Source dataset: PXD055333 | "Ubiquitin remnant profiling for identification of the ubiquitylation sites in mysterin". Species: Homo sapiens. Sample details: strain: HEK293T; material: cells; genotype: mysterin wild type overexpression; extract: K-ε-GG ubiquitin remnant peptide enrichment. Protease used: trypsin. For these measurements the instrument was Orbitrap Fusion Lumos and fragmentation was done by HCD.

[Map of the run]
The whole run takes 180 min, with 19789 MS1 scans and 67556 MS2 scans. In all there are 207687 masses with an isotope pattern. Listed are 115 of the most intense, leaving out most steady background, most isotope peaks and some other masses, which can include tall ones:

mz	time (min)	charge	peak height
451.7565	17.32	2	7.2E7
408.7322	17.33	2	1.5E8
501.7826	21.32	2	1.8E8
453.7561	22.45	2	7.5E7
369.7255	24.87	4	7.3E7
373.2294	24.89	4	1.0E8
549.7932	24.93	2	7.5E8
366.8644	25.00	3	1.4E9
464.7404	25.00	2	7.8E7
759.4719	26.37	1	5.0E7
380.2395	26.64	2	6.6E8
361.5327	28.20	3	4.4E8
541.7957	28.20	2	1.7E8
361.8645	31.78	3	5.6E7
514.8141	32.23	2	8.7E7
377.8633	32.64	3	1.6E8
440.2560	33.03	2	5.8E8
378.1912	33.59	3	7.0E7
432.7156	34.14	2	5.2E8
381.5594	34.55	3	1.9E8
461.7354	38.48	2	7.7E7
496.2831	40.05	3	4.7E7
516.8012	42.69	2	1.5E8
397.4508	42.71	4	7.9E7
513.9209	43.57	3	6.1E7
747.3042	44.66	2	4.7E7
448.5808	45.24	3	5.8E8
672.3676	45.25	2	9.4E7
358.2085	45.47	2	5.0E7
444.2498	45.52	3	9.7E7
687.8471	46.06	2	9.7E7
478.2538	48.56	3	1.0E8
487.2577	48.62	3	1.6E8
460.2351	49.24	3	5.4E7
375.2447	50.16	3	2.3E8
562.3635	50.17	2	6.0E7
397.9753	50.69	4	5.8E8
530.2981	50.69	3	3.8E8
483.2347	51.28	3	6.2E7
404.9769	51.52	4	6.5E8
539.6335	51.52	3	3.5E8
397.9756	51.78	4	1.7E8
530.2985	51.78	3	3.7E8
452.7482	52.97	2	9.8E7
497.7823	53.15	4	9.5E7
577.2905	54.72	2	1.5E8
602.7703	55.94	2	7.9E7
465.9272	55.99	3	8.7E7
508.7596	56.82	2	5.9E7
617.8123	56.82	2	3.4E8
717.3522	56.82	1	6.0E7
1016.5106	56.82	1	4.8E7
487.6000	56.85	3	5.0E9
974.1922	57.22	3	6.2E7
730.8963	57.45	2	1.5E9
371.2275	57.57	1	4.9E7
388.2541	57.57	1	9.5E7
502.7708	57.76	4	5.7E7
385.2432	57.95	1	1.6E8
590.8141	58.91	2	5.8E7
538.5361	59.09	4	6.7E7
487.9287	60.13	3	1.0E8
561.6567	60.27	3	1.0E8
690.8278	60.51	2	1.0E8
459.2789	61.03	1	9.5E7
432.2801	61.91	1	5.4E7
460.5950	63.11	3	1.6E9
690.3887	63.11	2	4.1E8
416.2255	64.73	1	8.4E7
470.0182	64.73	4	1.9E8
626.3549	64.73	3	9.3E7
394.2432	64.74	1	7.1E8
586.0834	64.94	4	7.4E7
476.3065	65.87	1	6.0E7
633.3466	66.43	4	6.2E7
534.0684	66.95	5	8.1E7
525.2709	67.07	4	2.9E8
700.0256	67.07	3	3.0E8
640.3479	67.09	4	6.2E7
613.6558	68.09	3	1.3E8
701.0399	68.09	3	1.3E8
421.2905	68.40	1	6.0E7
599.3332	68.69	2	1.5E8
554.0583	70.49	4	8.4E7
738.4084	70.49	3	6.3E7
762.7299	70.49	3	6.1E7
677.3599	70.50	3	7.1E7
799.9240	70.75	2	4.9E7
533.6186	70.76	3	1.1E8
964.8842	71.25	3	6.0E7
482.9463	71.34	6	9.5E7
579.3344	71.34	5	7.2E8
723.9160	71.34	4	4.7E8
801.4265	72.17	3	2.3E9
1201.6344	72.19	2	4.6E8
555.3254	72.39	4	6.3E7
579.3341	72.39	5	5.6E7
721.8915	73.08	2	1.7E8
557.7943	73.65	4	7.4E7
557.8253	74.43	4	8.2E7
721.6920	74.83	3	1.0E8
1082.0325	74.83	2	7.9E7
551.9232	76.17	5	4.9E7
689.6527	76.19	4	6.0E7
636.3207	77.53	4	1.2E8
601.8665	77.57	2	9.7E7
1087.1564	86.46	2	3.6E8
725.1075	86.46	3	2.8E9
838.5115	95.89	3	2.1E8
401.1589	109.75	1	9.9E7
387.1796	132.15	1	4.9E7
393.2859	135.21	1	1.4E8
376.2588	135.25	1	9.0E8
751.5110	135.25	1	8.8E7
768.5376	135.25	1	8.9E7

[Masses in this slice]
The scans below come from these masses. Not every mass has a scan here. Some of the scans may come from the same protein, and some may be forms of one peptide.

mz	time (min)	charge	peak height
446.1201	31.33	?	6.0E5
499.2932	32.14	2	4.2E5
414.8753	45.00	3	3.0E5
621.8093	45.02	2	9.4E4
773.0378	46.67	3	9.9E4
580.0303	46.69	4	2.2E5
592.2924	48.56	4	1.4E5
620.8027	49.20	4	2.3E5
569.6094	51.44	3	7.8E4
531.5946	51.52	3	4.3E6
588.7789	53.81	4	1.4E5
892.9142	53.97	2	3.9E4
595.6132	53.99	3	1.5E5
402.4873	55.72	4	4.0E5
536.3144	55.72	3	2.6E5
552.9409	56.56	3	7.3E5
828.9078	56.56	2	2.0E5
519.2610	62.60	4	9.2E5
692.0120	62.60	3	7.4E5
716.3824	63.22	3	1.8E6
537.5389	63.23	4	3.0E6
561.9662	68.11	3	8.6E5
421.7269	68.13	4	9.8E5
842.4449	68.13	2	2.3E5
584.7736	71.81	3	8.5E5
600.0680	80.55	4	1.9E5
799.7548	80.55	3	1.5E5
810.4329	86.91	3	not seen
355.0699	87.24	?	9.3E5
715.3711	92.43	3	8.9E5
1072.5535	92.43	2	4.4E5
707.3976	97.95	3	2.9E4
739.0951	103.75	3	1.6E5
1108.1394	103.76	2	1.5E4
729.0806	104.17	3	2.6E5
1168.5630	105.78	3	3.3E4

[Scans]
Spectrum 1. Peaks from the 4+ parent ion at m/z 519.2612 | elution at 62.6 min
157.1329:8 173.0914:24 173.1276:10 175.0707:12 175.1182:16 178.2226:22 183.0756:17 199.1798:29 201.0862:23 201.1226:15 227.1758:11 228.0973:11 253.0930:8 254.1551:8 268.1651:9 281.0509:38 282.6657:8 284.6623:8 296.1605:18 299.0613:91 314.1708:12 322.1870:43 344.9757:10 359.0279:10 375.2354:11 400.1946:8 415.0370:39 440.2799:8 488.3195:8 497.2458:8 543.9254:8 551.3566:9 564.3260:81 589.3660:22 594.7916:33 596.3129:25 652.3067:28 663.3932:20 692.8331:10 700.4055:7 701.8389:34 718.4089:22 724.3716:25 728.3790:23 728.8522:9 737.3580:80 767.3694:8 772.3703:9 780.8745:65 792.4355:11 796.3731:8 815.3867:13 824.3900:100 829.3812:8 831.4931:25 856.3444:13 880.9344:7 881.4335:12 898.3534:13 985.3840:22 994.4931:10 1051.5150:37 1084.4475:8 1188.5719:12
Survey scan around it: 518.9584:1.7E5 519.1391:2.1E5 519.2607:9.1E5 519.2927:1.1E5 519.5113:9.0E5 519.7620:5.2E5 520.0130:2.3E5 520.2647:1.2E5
Proposed peptides:
  EALLSSAVDHGSDEVK(+114.04)FR, 0.99
Source protein: T-complex protein 1 subunit beta (CCT2, P78371)
Annotated peaks: 824.3900 -> y14(2+), 564.3260 -> y3, 737.3580 -> y12(2+), 780.8745 -> y13(2+), 322.1870 -> y2, 1051.5150 -> y8, 701.8389 -> y11(2+), 594.7916 -> y9(2+), 199.1798 -> int(LL-28), 652.3067 -> y10(2+), 173.0914 -> a2, 201.0862 -> b2, 663.3932 -> y4, 296.1605 -> b3-18, 183.0756 -> b2-18, 175.1182 -> y1, 201.1226 -> int(LS), 815.3867 -> y14-18(2+), 175.0707 -> int(SS), 881.4335 -> y15(2+)+i, 314.1708 -> b3, 1188.5719 -> y9, 227.1758 -> int(LL), 792.4355 -> y5, 173.1276 -> int(LS-28), 692.8331 -> y11-18(2+), 994.4931 -> y7, 282.6657 -> y3(2+), 253.0930 -> int(DH), 880.9344 -> y15(2+)

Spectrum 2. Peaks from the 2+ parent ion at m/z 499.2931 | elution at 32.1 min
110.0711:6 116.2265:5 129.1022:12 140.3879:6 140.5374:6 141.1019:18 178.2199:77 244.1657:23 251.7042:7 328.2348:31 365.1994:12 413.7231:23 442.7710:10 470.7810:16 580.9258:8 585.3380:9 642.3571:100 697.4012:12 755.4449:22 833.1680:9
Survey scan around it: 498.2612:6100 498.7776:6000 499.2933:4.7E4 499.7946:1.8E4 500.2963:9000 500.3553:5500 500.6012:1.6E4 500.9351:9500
Proposed peptides:
  K(+114.04)IGVNQPK, 0.99
Source protein: T-complex protein 1 subunit beta (CCT2, P78371)
Annotated peaks: 642.3571 -> y6, 328.2348 -> a2, 244.1657 -> y2, 755.4449 -> y7, 129.1022 -> y1-18, 585.3380 -> y5

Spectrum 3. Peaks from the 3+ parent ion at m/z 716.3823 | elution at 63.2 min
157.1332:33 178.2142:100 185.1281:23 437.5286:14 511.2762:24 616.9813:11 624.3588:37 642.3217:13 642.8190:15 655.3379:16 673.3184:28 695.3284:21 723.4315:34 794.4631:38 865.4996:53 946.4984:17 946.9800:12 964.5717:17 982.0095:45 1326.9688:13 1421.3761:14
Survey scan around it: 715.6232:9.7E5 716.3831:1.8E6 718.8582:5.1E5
Proposed peptides:
  AIAGGDEK(+114.04)GAAQVAAVLAQHR, 0.90
Source protein: Sharpin (SHARPIN, Q9H0F6)
Annotated peaks: 865.4996 -> y8, 982.0095 -> y19(2+), 794.4631 -> y7, 624.3588 -> y5, 723.4315 -> y6, 157.1332 -> a2, 511.2762 -> y4, 185.1281 -> b2, 946.4984 -> y18(2+), 964.5717 -> y9

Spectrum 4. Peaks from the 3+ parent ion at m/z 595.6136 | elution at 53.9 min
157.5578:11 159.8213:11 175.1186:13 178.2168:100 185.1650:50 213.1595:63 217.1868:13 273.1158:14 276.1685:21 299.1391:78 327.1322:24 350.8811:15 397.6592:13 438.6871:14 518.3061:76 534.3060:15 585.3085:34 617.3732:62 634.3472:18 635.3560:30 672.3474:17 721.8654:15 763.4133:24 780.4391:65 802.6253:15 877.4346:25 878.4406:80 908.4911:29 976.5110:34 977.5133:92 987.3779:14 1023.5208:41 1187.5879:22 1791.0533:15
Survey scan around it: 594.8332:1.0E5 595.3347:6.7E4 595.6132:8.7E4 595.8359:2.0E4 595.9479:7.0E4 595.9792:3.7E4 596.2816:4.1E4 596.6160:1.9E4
Proposed peptides:
  YYTGNYDQYVK(+114.04)TR, 0.99
Source protein: ATP-binding cassette sub-family F member 2 (ABCF2, Q9UG63)
Annotated peaks: 299.1391 -> a2, 518.3061 -> y3, 780.4391 -> y5, 617.3732 -> y4, 1023.5208 -> y7, 908.4911 -> y6, 327.1322 -> b2, 763.4133 -> y5-17, 276.1685 -> y2, 987.3779 -> b8-18, 175.1186 -> y1

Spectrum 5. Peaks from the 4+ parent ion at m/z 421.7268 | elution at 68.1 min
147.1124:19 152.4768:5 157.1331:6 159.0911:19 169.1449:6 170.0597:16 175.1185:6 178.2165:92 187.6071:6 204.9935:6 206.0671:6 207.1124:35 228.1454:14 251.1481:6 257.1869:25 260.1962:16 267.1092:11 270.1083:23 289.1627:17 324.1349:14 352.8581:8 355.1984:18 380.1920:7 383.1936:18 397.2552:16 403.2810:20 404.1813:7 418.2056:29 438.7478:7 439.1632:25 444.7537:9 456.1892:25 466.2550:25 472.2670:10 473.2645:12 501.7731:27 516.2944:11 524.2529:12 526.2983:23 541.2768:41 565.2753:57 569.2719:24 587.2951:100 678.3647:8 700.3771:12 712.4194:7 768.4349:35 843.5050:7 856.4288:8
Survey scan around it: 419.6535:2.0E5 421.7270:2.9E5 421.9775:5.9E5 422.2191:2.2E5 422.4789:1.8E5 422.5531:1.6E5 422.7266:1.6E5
Proposed peptides:
  WPGDILAYK(+114.04)EHLK, 0.99
Source protein: ATP-binding cassette sub-family F member 2 (ABCF2, Q9UG63)
Annotated peaks: 541.2768 -> a5, 768.4349 -> y5, 501.7731 -> y7(2+), 456.1892 -> b4, 466.2550 -> y6(2+), 569.2719 -> b5, 270.1083 -> int(PGD), 526.2983 -> y4, 159.0911 -> imm W, 147.1124 -> y1, 383.1936 -> int(PGDI), 397.2552 -> y3, 260.1962 -> y2, 380.1920 -> int(EHL)

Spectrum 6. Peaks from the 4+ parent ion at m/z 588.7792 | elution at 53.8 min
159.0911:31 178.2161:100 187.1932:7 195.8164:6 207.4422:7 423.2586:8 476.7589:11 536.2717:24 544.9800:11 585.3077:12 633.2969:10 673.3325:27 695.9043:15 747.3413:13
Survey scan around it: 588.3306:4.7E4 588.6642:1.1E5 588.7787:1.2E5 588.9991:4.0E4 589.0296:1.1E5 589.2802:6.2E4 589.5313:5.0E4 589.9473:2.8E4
Proposed peptides:
  K(+114.04)LGEMWNNTAADDKQPYEK, 0.55
Source protein: High mobility group protein B1 (HMGB1, P09429), if the peptide is right
Annotated peaks: 159.0911 -> imm W, 673.3325 -> b5, 536.2717 -> y4, 747.3413 -> y13(2+), 633.2969 -> y11(2+)

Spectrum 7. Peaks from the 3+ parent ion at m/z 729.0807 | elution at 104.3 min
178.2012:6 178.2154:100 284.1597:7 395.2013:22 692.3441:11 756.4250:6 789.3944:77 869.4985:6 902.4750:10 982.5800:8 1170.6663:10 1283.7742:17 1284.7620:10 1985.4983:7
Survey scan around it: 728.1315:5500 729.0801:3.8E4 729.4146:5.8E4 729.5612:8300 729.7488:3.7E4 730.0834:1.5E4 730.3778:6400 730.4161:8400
Proposed peptides:
  STLLK(+114.04)LLTGELLPTDGMIR, 0.60
Source protein: ATP-binding cassette sub-family F member 2 (ABCF2, Q9UG63), if the peptide is right
Annotated peaks: 789.3944 -> y7, 395.2013 -> y7(2+), 1283.7742 -> b11, 692.3441 -> y6, 902.4750 -> y8, 1170.6663 -> b10, 284.1597 -> b3-18, 756.4250 -> y14-17(2+)

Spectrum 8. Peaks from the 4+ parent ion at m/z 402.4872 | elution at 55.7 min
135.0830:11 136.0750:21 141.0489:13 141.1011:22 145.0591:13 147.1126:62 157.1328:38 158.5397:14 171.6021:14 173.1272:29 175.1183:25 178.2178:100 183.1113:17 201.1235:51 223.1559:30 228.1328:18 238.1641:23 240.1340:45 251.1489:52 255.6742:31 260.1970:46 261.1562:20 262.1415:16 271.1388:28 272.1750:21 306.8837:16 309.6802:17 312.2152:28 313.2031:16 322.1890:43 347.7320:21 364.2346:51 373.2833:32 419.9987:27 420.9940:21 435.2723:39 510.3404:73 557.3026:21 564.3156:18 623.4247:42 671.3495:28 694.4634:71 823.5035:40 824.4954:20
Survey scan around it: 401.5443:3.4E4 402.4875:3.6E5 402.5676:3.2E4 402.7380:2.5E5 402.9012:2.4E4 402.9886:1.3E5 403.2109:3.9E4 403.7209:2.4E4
Proposed peptides:
  LK(+114.04)GSGNLEAIHIIK, 0.99
Source protein: T-complex protein 1 subunit beta (CCT2, P78371)
Annotated peaks: 510.3404 -> y4, 694.4634 -> y6, 147.1126 -> y1, 364.2346 -> int(IHI), 260.1970 -> y2, 322.1890 -> int(AIH), 623.4247 -> y5, 823.5035 -> y7, 435.2723 -> int(AIHI), 373.2833 -> y3, 255.6742 -> y4(2+), 312.2152 -> y5(2+), 671.3495 -> b6, 557.3026 -> b5, 347.7320 -> y6(2+)

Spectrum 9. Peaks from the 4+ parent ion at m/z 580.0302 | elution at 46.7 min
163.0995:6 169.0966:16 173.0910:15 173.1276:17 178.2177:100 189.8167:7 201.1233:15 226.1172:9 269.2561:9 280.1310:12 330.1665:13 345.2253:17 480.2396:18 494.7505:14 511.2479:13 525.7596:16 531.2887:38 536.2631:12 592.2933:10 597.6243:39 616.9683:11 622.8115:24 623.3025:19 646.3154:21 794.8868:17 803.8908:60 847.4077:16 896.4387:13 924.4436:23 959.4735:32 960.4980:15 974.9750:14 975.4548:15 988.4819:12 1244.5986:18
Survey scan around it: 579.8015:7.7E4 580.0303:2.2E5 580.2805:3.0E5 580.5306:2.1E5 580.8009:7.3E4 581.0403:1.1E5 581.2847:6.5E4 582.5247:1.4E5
Proposed peptides:
  EAPATGPSPQHPQK(+114.04)MDGELGR, 0.90
Source protein: Sharpin (SHARPIN, Q9H0F6)
Annotated peaks: 803.8908 -> y13(2+), 597.6243 -> y15(3+), 531.2887 -> y5, 622.8115 -> y10(2+), 924.4436 -> y16(2+), 646.3154 -> y6, 1244.5986 -> y10, 345.2253 -> y3, 794.8868 -> y13-18(2+), 169.0966 -> int(AP), 847.4077 -> y14(2+), 173.0910 -> a2, 974.9750 -> y17(2+), 511.2479 -> int(PATGPS), 280.1310 -> b3-18, 536.2631 -> y13(3+), 226.1172 -> int(PQ)

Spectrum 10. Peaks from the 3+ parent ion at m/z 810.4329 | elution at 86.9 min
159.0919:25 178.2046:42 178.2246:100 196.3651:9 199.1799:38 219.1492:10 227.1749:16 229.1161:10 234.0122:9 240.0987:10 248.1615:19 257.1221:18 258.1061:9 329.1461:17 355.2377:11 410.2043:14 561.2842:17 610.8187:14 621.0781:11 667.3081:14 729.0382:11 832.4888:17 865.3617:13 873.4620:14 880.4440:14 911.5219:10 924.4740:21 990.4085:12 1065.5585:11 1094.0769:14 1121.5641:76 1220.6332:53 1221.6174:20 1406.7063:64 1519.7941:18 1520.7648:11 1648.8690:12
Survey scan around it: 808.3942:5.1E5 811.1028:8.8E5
Proposed peptides:
  LIQQVAQEIWVC(+57.02)EK(+114.04)QTITK, 0.95
Source protein: ATP-binding cassette sub-family F member 2 (ABCF2, Q9UG63)
Annotated peaks: 1121.5641 -> y8, 1406.7063 -> y10, 1220.6332 -> y9, 199.1799 -> a2, 159.0919 -> imm W, 924.4740 -> y14(2+), 248.1615 -> y2, 1519.7941 -> y11, 561.2842 -> y8(2+), 329.1461 -> int(AQE), 832.4888 -> y6, 227.1749 -> b2, 880.4440 -> y13-17(2+), 610.8187 -> y9(2+), 355.2377 -> b3

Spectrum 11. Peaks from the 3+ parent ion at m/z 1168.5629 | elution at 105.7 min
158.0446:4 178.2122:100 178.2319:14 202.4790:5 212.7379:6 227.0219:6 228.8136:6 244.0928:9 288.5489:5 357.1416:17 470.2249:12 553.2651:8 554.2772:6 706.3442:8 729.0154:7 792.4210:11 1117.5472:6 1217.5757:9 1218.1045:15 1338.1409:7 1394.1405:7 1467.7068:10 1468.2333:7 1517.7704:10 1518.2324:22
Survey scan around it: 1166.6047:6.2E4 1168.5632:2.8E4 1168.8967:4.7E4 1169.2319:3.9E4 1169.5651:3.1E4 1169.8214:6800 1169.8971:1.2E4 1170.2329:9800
Proposed peptides:
  (+42.01)-ADQLTEEQIAEFK(+114.04)EAFSLFDKDGDGTITTK, 0.30
  (+42.01)-ADQLTEEQIAEFKEAFSLFDK(+114.04)DGDGTITTK, 0.25
These differ only in where the modification sits.
Source protein: Calmodulin-1 (CALM1, P0DP23), if the peptide is right
Annotated peaks (best match): 357.1416 -> b3, 470.2249 -> b4, 792.4210 -> y8, 1217.5757 -> y21(2+), 553.2651 -> b5-18, 1338.1409 -> y23(2+), 1117.5472 -> y19(2+)

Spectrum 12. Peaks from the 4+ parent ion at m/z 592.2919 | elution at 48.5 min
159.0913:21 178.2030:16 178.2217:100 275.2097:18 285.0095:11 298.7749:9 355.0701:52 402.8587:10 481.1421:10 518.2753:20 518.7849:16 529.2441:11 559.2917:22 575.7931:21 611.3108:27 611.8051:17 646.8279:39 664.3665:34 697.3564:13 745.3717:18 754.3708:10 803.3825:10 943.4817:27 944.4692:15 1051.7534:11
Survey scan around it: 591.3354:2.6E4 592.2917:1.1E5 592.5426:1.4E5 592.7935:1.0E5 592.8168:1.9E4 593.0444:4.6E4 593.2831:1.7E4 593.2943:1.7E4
Proposed peptides:
  KLGEMWNNTAADDKQPYEKK, 0.99
Source protein: High mobility group protein B1 (HMGB1, P09429)
Annotated peaks: 646.8279 -> y11(2+), 664.3665 -> y5, 611.3108 -> y10(2+), 559.2917 -> b5, 159.0913 -> imm W, 575.7931 -> y9(2+), 518.2753 -> y8(2+), 275.2097 -> y2, 745.3717 -> b6, 697.3564 -> y12(2+), 529.2441 -> b9-17(2+), 754.3708 -> y13(2+)

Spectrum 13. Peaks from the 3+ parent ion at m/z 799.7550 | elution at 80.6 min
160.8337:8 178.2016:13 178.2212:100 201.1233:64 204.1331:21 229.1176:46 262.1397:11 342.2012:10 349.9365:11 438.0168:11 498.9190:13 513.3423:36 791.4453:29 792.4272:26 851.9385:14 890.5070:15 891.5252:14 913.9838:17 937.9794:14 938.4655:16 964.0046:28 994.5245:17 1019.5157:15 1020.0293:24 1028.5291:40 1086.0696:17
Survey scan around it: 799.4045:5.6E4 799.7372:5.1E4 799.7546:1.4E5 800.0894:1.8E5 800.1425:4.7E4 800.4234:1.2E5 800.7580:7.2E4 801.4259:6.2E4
Proposed peptides:
  DLIETK(+114.04)AEEHNIVFMPVIGK, 0.90
Source protein: Tuftelin-interacting protein 11 (TFIP11, Q9UBB9)
Annotated peaks: 201.1233 -> a2, 229.1176 -> b2, 1028.5291 -> y17(2+), 513.3423 -> y5, 791.4453 -> y7, 964.0046 -> y16(2+), 204.1331 -> y2, 1019.5157 -> y17-18(2+), 890.5070 -> y8, 342.2012 -> b3

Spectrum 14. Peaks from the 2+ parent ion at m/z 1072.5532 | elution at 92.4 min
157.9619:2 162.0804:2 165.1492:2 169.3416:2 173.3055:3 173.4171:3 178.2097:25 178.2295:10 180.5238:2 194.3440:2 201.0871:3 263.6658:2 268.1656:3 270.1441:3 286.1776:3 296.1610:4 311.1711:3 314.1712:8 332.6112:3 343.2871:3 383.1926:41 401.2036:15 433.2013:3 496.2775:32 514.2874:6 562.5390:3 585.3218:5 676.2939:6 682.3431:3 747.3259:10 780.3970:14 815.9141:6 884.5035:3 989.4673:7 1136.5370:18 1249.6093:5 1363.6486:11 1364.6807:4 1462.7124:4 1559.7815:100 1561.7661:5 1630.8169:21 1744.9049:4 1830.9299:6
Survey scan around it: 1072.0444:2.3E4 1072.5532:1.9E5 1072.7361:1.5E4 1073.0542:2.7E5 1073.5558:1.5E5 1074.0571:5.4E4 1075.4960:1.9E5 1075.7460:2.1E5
Proposed peptides:
  (+42.01)-ASLSLAPVNIFK(+114.04)AGADEER, 0.99
Source protein: T-complex protein 1 subunit beta (CCT2, P78371)
Annotated peaks: 1559.7815 -> y13, 383.1926 -> b4-18, 496.2775 -> b5-18, 1630.8169 -> y14, 1136.5370 -> y9, 401.2036 -> b4, 780.3970 -> y13(2+), 1363.6486 -> y11, 747.3259 -> y7, 314.1712 -> b3, 989.4673 -> y8, 514.2874 -> b5, 1830.9299 -> y16, 676.2939 -> y6, 815.9141 -> y14(2+), 1249.6093 -> y10, 585.3218 -> b6, 296.1610 -> b3-18, 1462.7124 -> y12, 311.1711 -> int(PVN), 682.3431 -> y11(2+), 286.1776 -> a3, 268.1656 -> int(APV), 433.2013 -> y3, 201.0871 -> b2

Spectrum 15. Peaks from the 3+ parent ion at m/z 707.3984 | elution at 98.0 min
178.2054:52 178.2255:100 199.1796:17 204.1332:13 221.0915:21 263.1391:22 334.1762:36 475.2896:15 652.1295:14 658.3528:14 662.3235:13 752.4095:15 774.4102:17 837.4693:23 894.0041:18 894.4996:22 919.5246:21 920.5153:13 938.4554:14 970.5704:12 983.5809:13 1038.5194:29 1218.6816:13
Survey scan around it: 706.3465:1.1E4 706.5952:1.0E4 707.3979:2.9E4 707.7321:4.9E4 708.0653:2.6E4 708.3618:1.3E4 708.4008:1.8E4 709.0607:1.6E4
Proposed peptides:
  YGLIGLN(+0.98)GIGK(+114.04)SMLLSAIGK, 0.85
Source protein: ATP-binding cassette sub-family F member 2 (ABCF2, Q9UG63)
Annotated peaks: 334.1762 -> b3, 837.4693 -> y16(2+), 894.4996 -> y17(2+)+i, 221.0915 -> b2, 919.5246 -> y9, 894.0041 -> y17(2+), 475.2896 -> y5, 752.4095 -> y14(2+), 204.1332 -> y2, 1218.6816 -> y11

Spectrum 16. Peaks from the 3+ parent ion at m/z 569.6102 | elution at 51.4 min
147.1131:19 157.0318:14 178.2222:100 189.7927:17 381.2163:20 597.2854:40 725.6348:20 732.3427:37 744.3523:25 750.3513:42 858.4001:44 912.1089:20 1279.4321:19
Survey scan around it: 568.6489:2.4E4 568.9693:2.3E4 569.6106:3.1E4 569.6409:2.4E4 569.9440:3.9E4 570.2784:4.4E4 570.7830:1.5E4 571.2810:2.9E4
Proposed peptides:
  K(+114.04)HPDASVNFSEFSK, 0.90
Source protein: High mobility group protein B1 (HMGB1, P09429)
Annotated peaks: 858.4001 -> y7, 750.3513 -> b6, 597.2854 -> y5, 732.3427 -> b6-18, 744.3523 -> y6, 381.2163 -> y3, 147.1131 -> y1

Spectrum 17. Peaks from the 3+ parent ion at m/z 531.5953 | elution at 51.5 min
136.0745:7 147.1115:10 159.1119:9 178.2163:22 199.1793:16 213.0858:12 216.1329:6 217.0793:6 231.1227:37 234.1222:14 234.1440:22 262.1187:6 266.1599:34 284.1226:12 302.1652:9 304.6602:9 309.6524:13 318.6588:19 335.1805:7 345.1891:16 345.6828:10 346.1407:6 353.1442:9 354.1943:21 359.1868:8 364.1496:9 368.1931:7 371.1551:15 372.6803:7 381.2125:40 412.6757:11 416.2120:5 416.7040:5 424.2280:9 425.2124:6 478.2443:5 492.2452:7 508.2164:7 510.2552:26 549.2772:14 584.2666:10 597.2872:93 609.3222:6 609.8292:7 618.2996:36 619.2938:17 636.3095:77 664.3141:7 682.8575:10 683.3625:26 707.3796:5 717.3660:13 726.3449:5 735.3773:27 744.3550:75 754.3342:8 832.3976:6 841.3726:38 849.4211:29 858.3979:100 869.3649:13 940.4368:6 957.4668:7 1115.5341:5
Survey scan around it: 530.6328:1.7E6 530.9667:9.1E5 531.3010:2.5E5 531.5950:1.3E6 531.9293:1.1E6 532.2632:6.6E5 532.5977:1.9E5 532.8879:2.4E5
Relative to scan 16, this peptide measures about 114.04 Da lighter. Shared peaks include scan 16's y1, y3, y5, y6 and y7. Moved by the same mass: scan 16's b6 to 636.3095.
Proposed peptides:
  KHPDASVNFSEFSK, 0.99
Source protein: High mobility group protein B1 (HMGB1, P09429)
Annotated peaks: 858.3979 -> y7, 597.2872 -> y5, 636.3095 -> b6, 744.3550 -> y6, 381.2125 -> y3, 841.3726 -> y7-17, 618.2996 -> b6-18, 266.1599 -> b2, 849.4211 -> b8, 735.3773 -> b7, 510.2552 -> y4, 234.1440 -> y2, 318.6588 -> b6(2+), 371.1551 -> int(PDAS), 234.1222 -> int(NF-28), 549.2772 -> b5, 309.6524 -> b6-18(2+), 717.3660 -> b7-18, 284.1226 -> int(PDA), 213.0858 -> int(PD), 147.1115 -> y1, 584.2666 -> int(PDASVN), 364.1496 -> int(FSE), 359.1868 -> b7-18(2+), 957.4668 -> y8, 368.1931 -> b7(2+), 492.2452 -> y4-18, 664.3141 -> y12(2+), 372.6803 -> y6(2+), 346.1407 -> int(FSE-18), 216.1329 -> y2-18, 940.4368 -> y8-17, 425.2124 -> b8(2+), 832.3976 -> b8-17, 262.1187 -> int(NF), 217.0793 -> int(SE), 416.2120 -> b8-18(2+), 1115.5341 -> y10, 707.3796 -> a7, 416.7040 -> b8-17(2+), 726.3449 -> y6-18, 478.2443 -> b4

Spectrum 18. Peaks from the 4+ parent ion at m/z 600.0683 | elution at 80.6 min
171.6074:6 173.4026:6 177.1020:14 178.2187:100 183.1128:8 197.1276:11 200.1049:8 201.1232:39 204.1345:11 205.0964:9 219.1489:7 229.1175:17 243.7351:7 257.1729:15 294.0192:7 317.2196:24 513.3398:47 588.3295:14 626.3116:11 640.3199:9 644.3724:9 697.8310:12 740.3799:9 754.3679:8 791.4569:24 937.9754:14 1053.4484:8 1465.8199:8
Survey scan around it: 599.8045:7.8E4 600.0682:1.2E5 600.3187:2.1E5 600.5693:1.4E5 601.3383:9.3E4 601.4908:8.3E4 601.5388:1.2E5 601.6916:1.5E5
The same neutral mass as scan 13, in a different charge state and at about the same time. Recurring here: scan 13's b2, y2, y5 and y7.
Proposed peptides:
  DLIETK(+114.04)AEEHNIVFMPVIGK, 0.90
Source protein: Tuftelin-interacting protein 11 (TFIP11, Q9UBB9)
Annotated peaks: 513.3398 -> y5, 201.1232 -> a2, 791.4569 -> y7, 317.2196 -> y3, 229.1175 -> b2, 257.1729 -> y5(2+), 697.8310 -> b11(2+), 204.1345 -> y2, 197.1276 -> int(PV), 644.3724 -> y6, 754.3679 -> b12(2+)

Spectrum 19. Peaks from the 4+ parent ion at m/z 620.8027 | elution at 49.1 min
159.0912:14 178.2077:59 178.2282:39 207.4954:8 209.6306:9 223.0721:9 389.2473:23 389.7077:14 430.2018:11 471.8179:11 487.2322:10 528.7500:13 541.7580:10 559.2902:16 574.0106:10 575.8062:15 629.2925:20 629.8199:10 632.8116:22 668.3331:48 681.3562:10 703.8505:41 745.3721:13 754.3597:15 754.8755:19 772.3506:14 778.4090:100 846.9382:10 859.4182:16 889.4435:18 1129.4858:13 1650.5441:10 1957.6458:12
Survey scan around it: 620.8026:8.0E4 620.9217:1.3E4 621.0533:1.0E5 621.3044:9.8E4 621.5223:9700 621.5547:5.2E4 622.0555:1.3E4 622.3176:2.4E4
Compared with scan 12, this peptide measures about 114.04 Da heavier. Shared peaks include that scan's b5 and b6. Shifted by that mass, divided by the ion's charge: that scan's y2 to 389.2473, y5 to 778.4090, y9(2+) to 632.8116, y10(2+) to 668.3331, y11(2+) to 703.8505.
Proposed peptides:
  KLGEMWNNTAADDKQPYEK(+114.04)K, 0.70
  KLGEMWNNTAADDKQPYEKK(+114.04), 0.25
These differ only in where the modification sits.
Source protein: High mobility group protein B1 (HMGB1, P09429)
Annotated peaks (best match): 778.4090 -> y5, 668.3331 -> y10(2+), 703.8505 -> y11(2+), 389.2473 -> y2, 632.8116 -> y9(2+), 889.4435 -> y6-17, 559.2902 -> b5, 859.4182 -> b7, 159.0912 -> imm W, 389.7077 -> y5(2+), 528.7500 -> b9-18(2+), 745.3721 -> b6, 487.2322 -> b8(2+), 681.3562 -> y4

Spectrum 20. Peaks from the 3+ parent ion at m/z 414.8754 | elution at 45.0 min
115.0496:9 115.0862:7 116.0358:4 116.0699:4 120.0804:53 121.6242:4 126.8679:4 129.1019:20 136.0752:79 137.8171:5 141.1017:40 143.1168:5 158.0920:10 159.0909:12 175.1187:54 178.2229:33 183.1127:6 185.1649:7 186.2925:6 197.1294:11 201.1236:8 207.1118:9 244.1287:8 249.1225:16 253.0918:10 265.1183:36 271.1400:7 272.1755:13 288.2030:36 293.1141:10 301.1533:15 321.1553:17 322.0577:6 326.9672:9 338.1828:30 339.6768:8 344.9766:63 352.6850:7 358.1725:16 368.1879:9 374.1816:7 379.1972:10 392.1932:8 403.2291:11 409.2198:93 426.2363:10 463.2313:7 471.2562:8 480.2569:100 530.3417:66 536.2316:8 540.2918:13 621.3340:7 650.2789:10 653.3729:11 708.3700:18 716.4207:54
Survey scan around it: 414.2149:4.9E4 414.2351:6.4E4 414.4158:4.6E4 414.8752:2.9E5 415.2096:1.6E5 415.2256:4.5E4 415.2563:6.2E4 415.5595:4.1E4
Proposed peptides:
  YEK(+114.04)DIAAYR, 0.99
Source protein: High mobility group protein B1 (HMGB1, P09429) (or a close relative)
Annotated peaks: 480.2569 -> y4, 409.2198 -> y3, 136.0752 -> imm Y, 175.1187 -> y1, 265.1183 -> a2, 338.1828 -> y2, 708.3700 -> y6, 321.1553 -> y2-17, 358.1725 -> int(K(+114.04)D), 293.1141 -> b2, 158.0920 -> y1-17, 650.2789 -> b4, 471.2562 -> int(K(+114.04)DI), 392.1932 -> y3-17, 463.2313 -> y4-17

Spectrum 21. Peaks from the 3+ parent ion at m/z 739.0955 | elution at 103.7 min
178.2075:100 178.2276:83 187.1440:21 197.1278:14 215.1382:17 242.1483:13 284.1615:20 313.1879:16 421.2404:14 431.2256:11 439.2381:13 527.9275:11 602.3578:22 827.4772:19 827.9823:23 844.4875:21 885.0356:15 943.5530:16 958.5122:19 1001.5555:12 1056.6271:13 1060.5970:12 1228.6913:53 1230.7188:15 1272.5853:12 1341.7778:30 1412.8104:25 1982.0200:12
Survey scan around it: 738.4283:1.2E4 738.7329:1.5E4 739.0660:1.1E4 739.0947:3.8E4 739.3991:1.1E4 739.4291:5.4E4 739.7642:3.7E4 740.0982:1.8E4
Proposed peptides:
  LTSFIGAIAIGDLVK(+114.04)STLGPK, 0.90
Source protein: T-complex protein 1 subunit beta (CCT2, P78371)
Annotated peaks: 1228.6913 -> y11, 1341.7778 -> y12, 1412.8104 -> y13, 827.9823 -> y16(2+)+i, 602.3578 -> y6, 844.4875 -> y7, 187.1440 -> a2, 284.1615 -> b3-18, 827.4772 -> y16(2+), 215.1382 -> b2, 943.5530 -> y8, 313.1879 -> int(GAIA), 197.1278 -> b2-18, 242.1483 -> int(IGA), 1056.6271 -> y9, 431.2256 -> b4-18

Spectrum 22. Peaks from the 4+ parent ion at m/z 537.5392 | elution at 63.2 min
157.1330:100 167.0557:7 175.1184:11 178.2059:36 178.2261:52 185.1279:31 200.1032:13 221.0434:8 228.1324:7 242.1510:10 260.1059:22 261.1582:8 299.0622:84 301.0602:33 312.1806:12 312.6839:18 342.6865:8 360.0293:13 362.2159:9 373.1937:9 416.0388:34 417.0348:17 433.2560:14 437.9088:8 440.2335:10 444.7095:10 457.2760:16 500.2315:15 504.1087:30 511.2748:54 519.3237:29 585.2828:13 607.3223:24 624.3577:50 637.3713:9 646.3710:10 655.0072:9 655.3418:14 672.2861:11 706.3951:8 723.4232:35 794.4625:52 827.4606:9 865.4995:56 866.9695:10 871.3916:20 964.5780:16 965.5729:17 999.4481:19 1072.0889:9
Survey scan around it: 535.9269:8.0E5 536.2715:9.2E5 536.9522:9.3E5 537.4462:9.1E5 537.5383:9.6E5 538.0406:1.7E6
The same neutral mass as scan 3, at another charge and at about the same time. The peaks in common include that scan's b2, y4, y5, y6, y7, y8 and y9.
Proposed peptides:
  AIAGGDEK(+114.04)GAAQVAAVLAQHR, 0.99
Source protein: Sharpin (SHARPIN, Q9H0F6)
Annotated peaks: 157.1330 -> a2, 865.4995 -> y8, 511.2748 -> y4, 794.4625 -> y7, 624.3577 -> y5, 723.4232 -> y6, 185.1279 -> b2, 607.3223 -> y5-17, 312.6839 -> y5(2+), 965.5729 -> y9+i, 964.5780 -> y9, 433.2560 -> y8(2+), 655.3418 -> y19(3+)+i, 200.1032 -> int(AQ), 312.1806 -> y2, 175.1184 -> y1, 646.3710 -> y13(2+), 242.1510 -> int(IAG), 440.2335 -> y3, 362.2159 -> y6(2+), 655.0072 -> y19(3+), 706.3951 -> y6-17, 228.1324 -> int(QV)

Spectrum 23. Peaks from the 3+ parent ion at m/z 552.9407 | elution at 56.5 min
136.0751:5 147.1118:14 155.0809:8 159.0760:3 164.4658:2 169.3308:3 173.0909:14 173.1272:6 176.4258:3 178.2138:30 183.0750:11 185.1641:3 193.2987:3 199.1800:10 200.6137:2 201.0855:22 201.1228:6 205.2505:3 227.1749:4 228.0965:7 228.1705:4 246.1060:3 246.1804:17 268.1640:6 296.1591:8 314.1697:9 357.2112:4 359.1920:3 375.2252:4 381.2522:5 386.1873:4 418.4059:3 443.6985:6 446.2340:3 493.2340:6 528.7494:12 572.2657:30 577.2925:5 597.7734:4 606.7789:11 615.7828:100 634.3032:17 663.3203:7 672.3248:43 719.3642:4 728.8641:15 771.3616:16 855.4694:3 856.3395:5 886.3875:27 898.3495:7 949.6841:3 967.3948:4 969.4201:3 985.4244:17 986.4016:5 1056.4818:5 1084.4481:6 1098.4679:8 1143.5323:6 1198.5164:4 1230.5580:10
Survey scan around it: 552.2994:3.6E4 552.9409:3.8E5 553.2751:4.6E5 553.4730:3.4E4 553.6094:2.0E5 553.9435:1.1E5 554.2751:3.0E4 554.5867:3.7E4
Compared with scan 1, this peptide measures about 417.22 Da lighter. The peaks in common include that scan's b2 and b3. Moved by the same mass: that scan's y3 to 147.1118 (y1 here), y4 to 246.1804 (y2 here), y5 to 375.2252 (y3 here), y8 to 634.3032 (y6 here), y9 to 771.3616 (y7 here).
Proposed peptides:
  EALLSSAVDHGSDEVK, 0.99
Source protein: T-complex protein 1 subunit beta (CCT2, P78371)
Annotated peaks: 615.7828 -> y12(2+), 672.3248 -> y13(2+), 572.2657 -> y11(2+), 886.3875 -> y8, 201.0855 -> b2, 246.1804 -> y2, 634.3032 -> y6, 771.3616 -> y7, 728.8641 -> y14(2+), 147.1118 -> y1, 173.0909 -> a2, 528.7494 -> y10(2+), 183.0750 -> b2-18, 606.7789 -> y12-18(2+), 199.1800 -> int(LL-28), 1230.5580 -> y12, 314.1697 -> b3, 296.1591 -> b3-18, 663.3203 -> y13-18(2+), 228.0965 -> int(SSA-18), 1143.5323 -> y11, 493.2340 -> y9(2+), 201.1228 -> int(LS), 173.1272 -> int(LS-28), 443.6985 -> y8(2+), 1056.4818 -> y10, 375.2252 -> y3, 386.1873 -> y7(2+), 227.1749 -> int(LL), 228.1705 -> y2-18, 357.2112 -> y3-18, 359.1920 -> int(LSSA), 246.1060 -> int(SSA), 159.0760 -> int(SA)

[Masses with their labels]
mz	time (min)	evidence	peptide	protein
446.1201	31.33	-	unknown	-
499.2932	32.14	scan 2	K(+114.04)IGVNQPK	CCT2
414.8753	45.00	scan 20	YEK(+114.04)DIAAYR	HMGB1 (or a close relative)
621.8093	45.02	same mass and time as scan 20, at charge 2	YEK(+114.04)DIAAYR	HMGB1 (or a close relative)
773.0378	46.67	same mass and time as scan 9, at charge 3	EAPATGPSPQHPQK(+114.04)MDGELGR	SHARPIN
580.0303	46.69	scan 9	EAPATGPSPQHPQK(+114.04)MDGELGR	SHARPIN
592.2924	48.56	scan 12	KLGEMWNNTAADDKQPYEKK	HMGB1
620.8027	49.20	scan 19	KLGEMWNNTAADDKQPYEK(+114.04)K (site uncertain)	HMGB1
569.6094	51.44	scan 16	K(+114.04)HPDASVNFSEFSK	HMGB1
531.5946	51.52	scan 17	KHPDASVNFSEFSK	HMGB1
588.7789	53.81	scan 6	K(+114.04)LGEMWNNTAADDKQPYEK (uncertain)	HMGB1, if the peptide is right
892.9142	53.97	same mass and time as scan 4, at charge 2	YYTGNYDQYVK(+114.04)TR	ABCF2
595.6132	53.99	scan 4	YYTGNYDQYVK(+114.04)TR	ABCF2
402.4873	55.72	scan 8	LK(+114.04)GSGNLEAIHIIK	CCT2
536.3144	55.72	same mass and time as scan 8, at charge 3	LK(+114.04)GSGNLEAIHIIK	CCT2
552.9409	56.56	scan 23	EALLSSAVDHGSDEVK	CCT2
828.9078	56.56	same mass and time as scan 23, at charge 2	EALLSSAVDHGSDEVK	CCT2
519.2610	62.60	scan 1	EALLSSAVDHGSDEVK(+114.04)FR	CCT2
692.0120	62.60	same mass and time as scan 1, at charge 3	EALLSSAVDHGSDEVK(+114.04)FR	CCT2
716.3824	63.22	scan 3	AIAGGDEK(+114.04)GAAQVAAVLAQHR	SHARPIN
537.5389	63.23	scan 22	AIAGGDEK(+114.04)GAAQVAAVLAQHR	SHARPIN
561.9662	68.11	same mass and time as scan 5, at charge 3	WPGDILAYK(+114.04)EHLK	ABCF2
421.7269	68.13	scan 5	WPGDILAYK(+114.04)EHLK	ABCF2
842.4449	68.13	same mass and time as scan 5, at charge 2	WPGDILAYK(+114.04)EHLK	ABCF2
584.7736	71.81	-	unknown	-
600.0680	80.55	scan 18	DLIETK(+114.04)AEEHNIVFMPVIGK	TFIP11
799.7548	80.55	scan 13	DLIETK(+114.04)AEEHNIVFMPVIGK	TFIP11
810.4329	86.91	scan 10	LIQQVAQEIWVC(+57.02)EK(+114.04)QTITK	ABCF2
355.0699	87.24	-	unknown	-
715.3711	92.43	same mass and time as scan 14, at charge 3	(+42.01)-ASLSLAPVNIFK(+114.04)AGADEER	CCT2
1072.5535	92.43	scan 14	(+42.01)-ASLSLAPVNIFK(+114.04)AGADEER	CCT2
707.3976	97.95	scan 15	YGLIGLN(+0.98)GIGK(+114.04)SMLLSAIGK	ABCF2
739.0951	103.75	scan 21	LTSFIGAIAIGDLVK(+114.04)STLGPK	CCT2
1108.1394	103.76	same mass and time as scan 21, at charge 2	LTSFIGAIAIGDLVK(+114.04)STLGPK	CCT2
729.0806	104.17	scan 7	STLLK(+114.04)LLTGELLPTDGMIR (uncertain)	ABCF2, if the peptide is right
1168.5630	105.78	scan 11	(+42.01)-ADQLTEEQIAEFK(+114.04)EAFSLFDKDGDGTITTK (only a guess)	CALM1, if the peptide is right

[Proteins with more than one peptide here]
- Scans 1, 2, 8, 14, 21 and 23: 6 peptides of T-complex protein 1 subunit beta (CCT2, P78371). These scans cover residues 2-20, 26-46, 139-156, 190-203 and 223-230 of its 535 residues.
- Scans 3, 9 and 22: 2 peptides of Sharpin (SHARPIN, Q9H0F6). These scans cover residues 182-202 and 305-325 of its 387 residues.
- Scans 4, 5, 10 and 15: 4 peptides of ATP-binding cassette sub-family F member 2 (ABCF2, Q9UG63). These scans cover residues 114-133, 305-317 and 575-606 of its 623 residues. Scan 7 may belong here too.
- Scans 12, 16, 17, 19 and 20: 3 peptides of High mobility group protein B1 (HMGB1, P09429). These scans cover residues 30-43, 128-147 and 155-163 of its 215 residues. 1 of the peptides could also come from a close relative. Scan 6 may belong here too.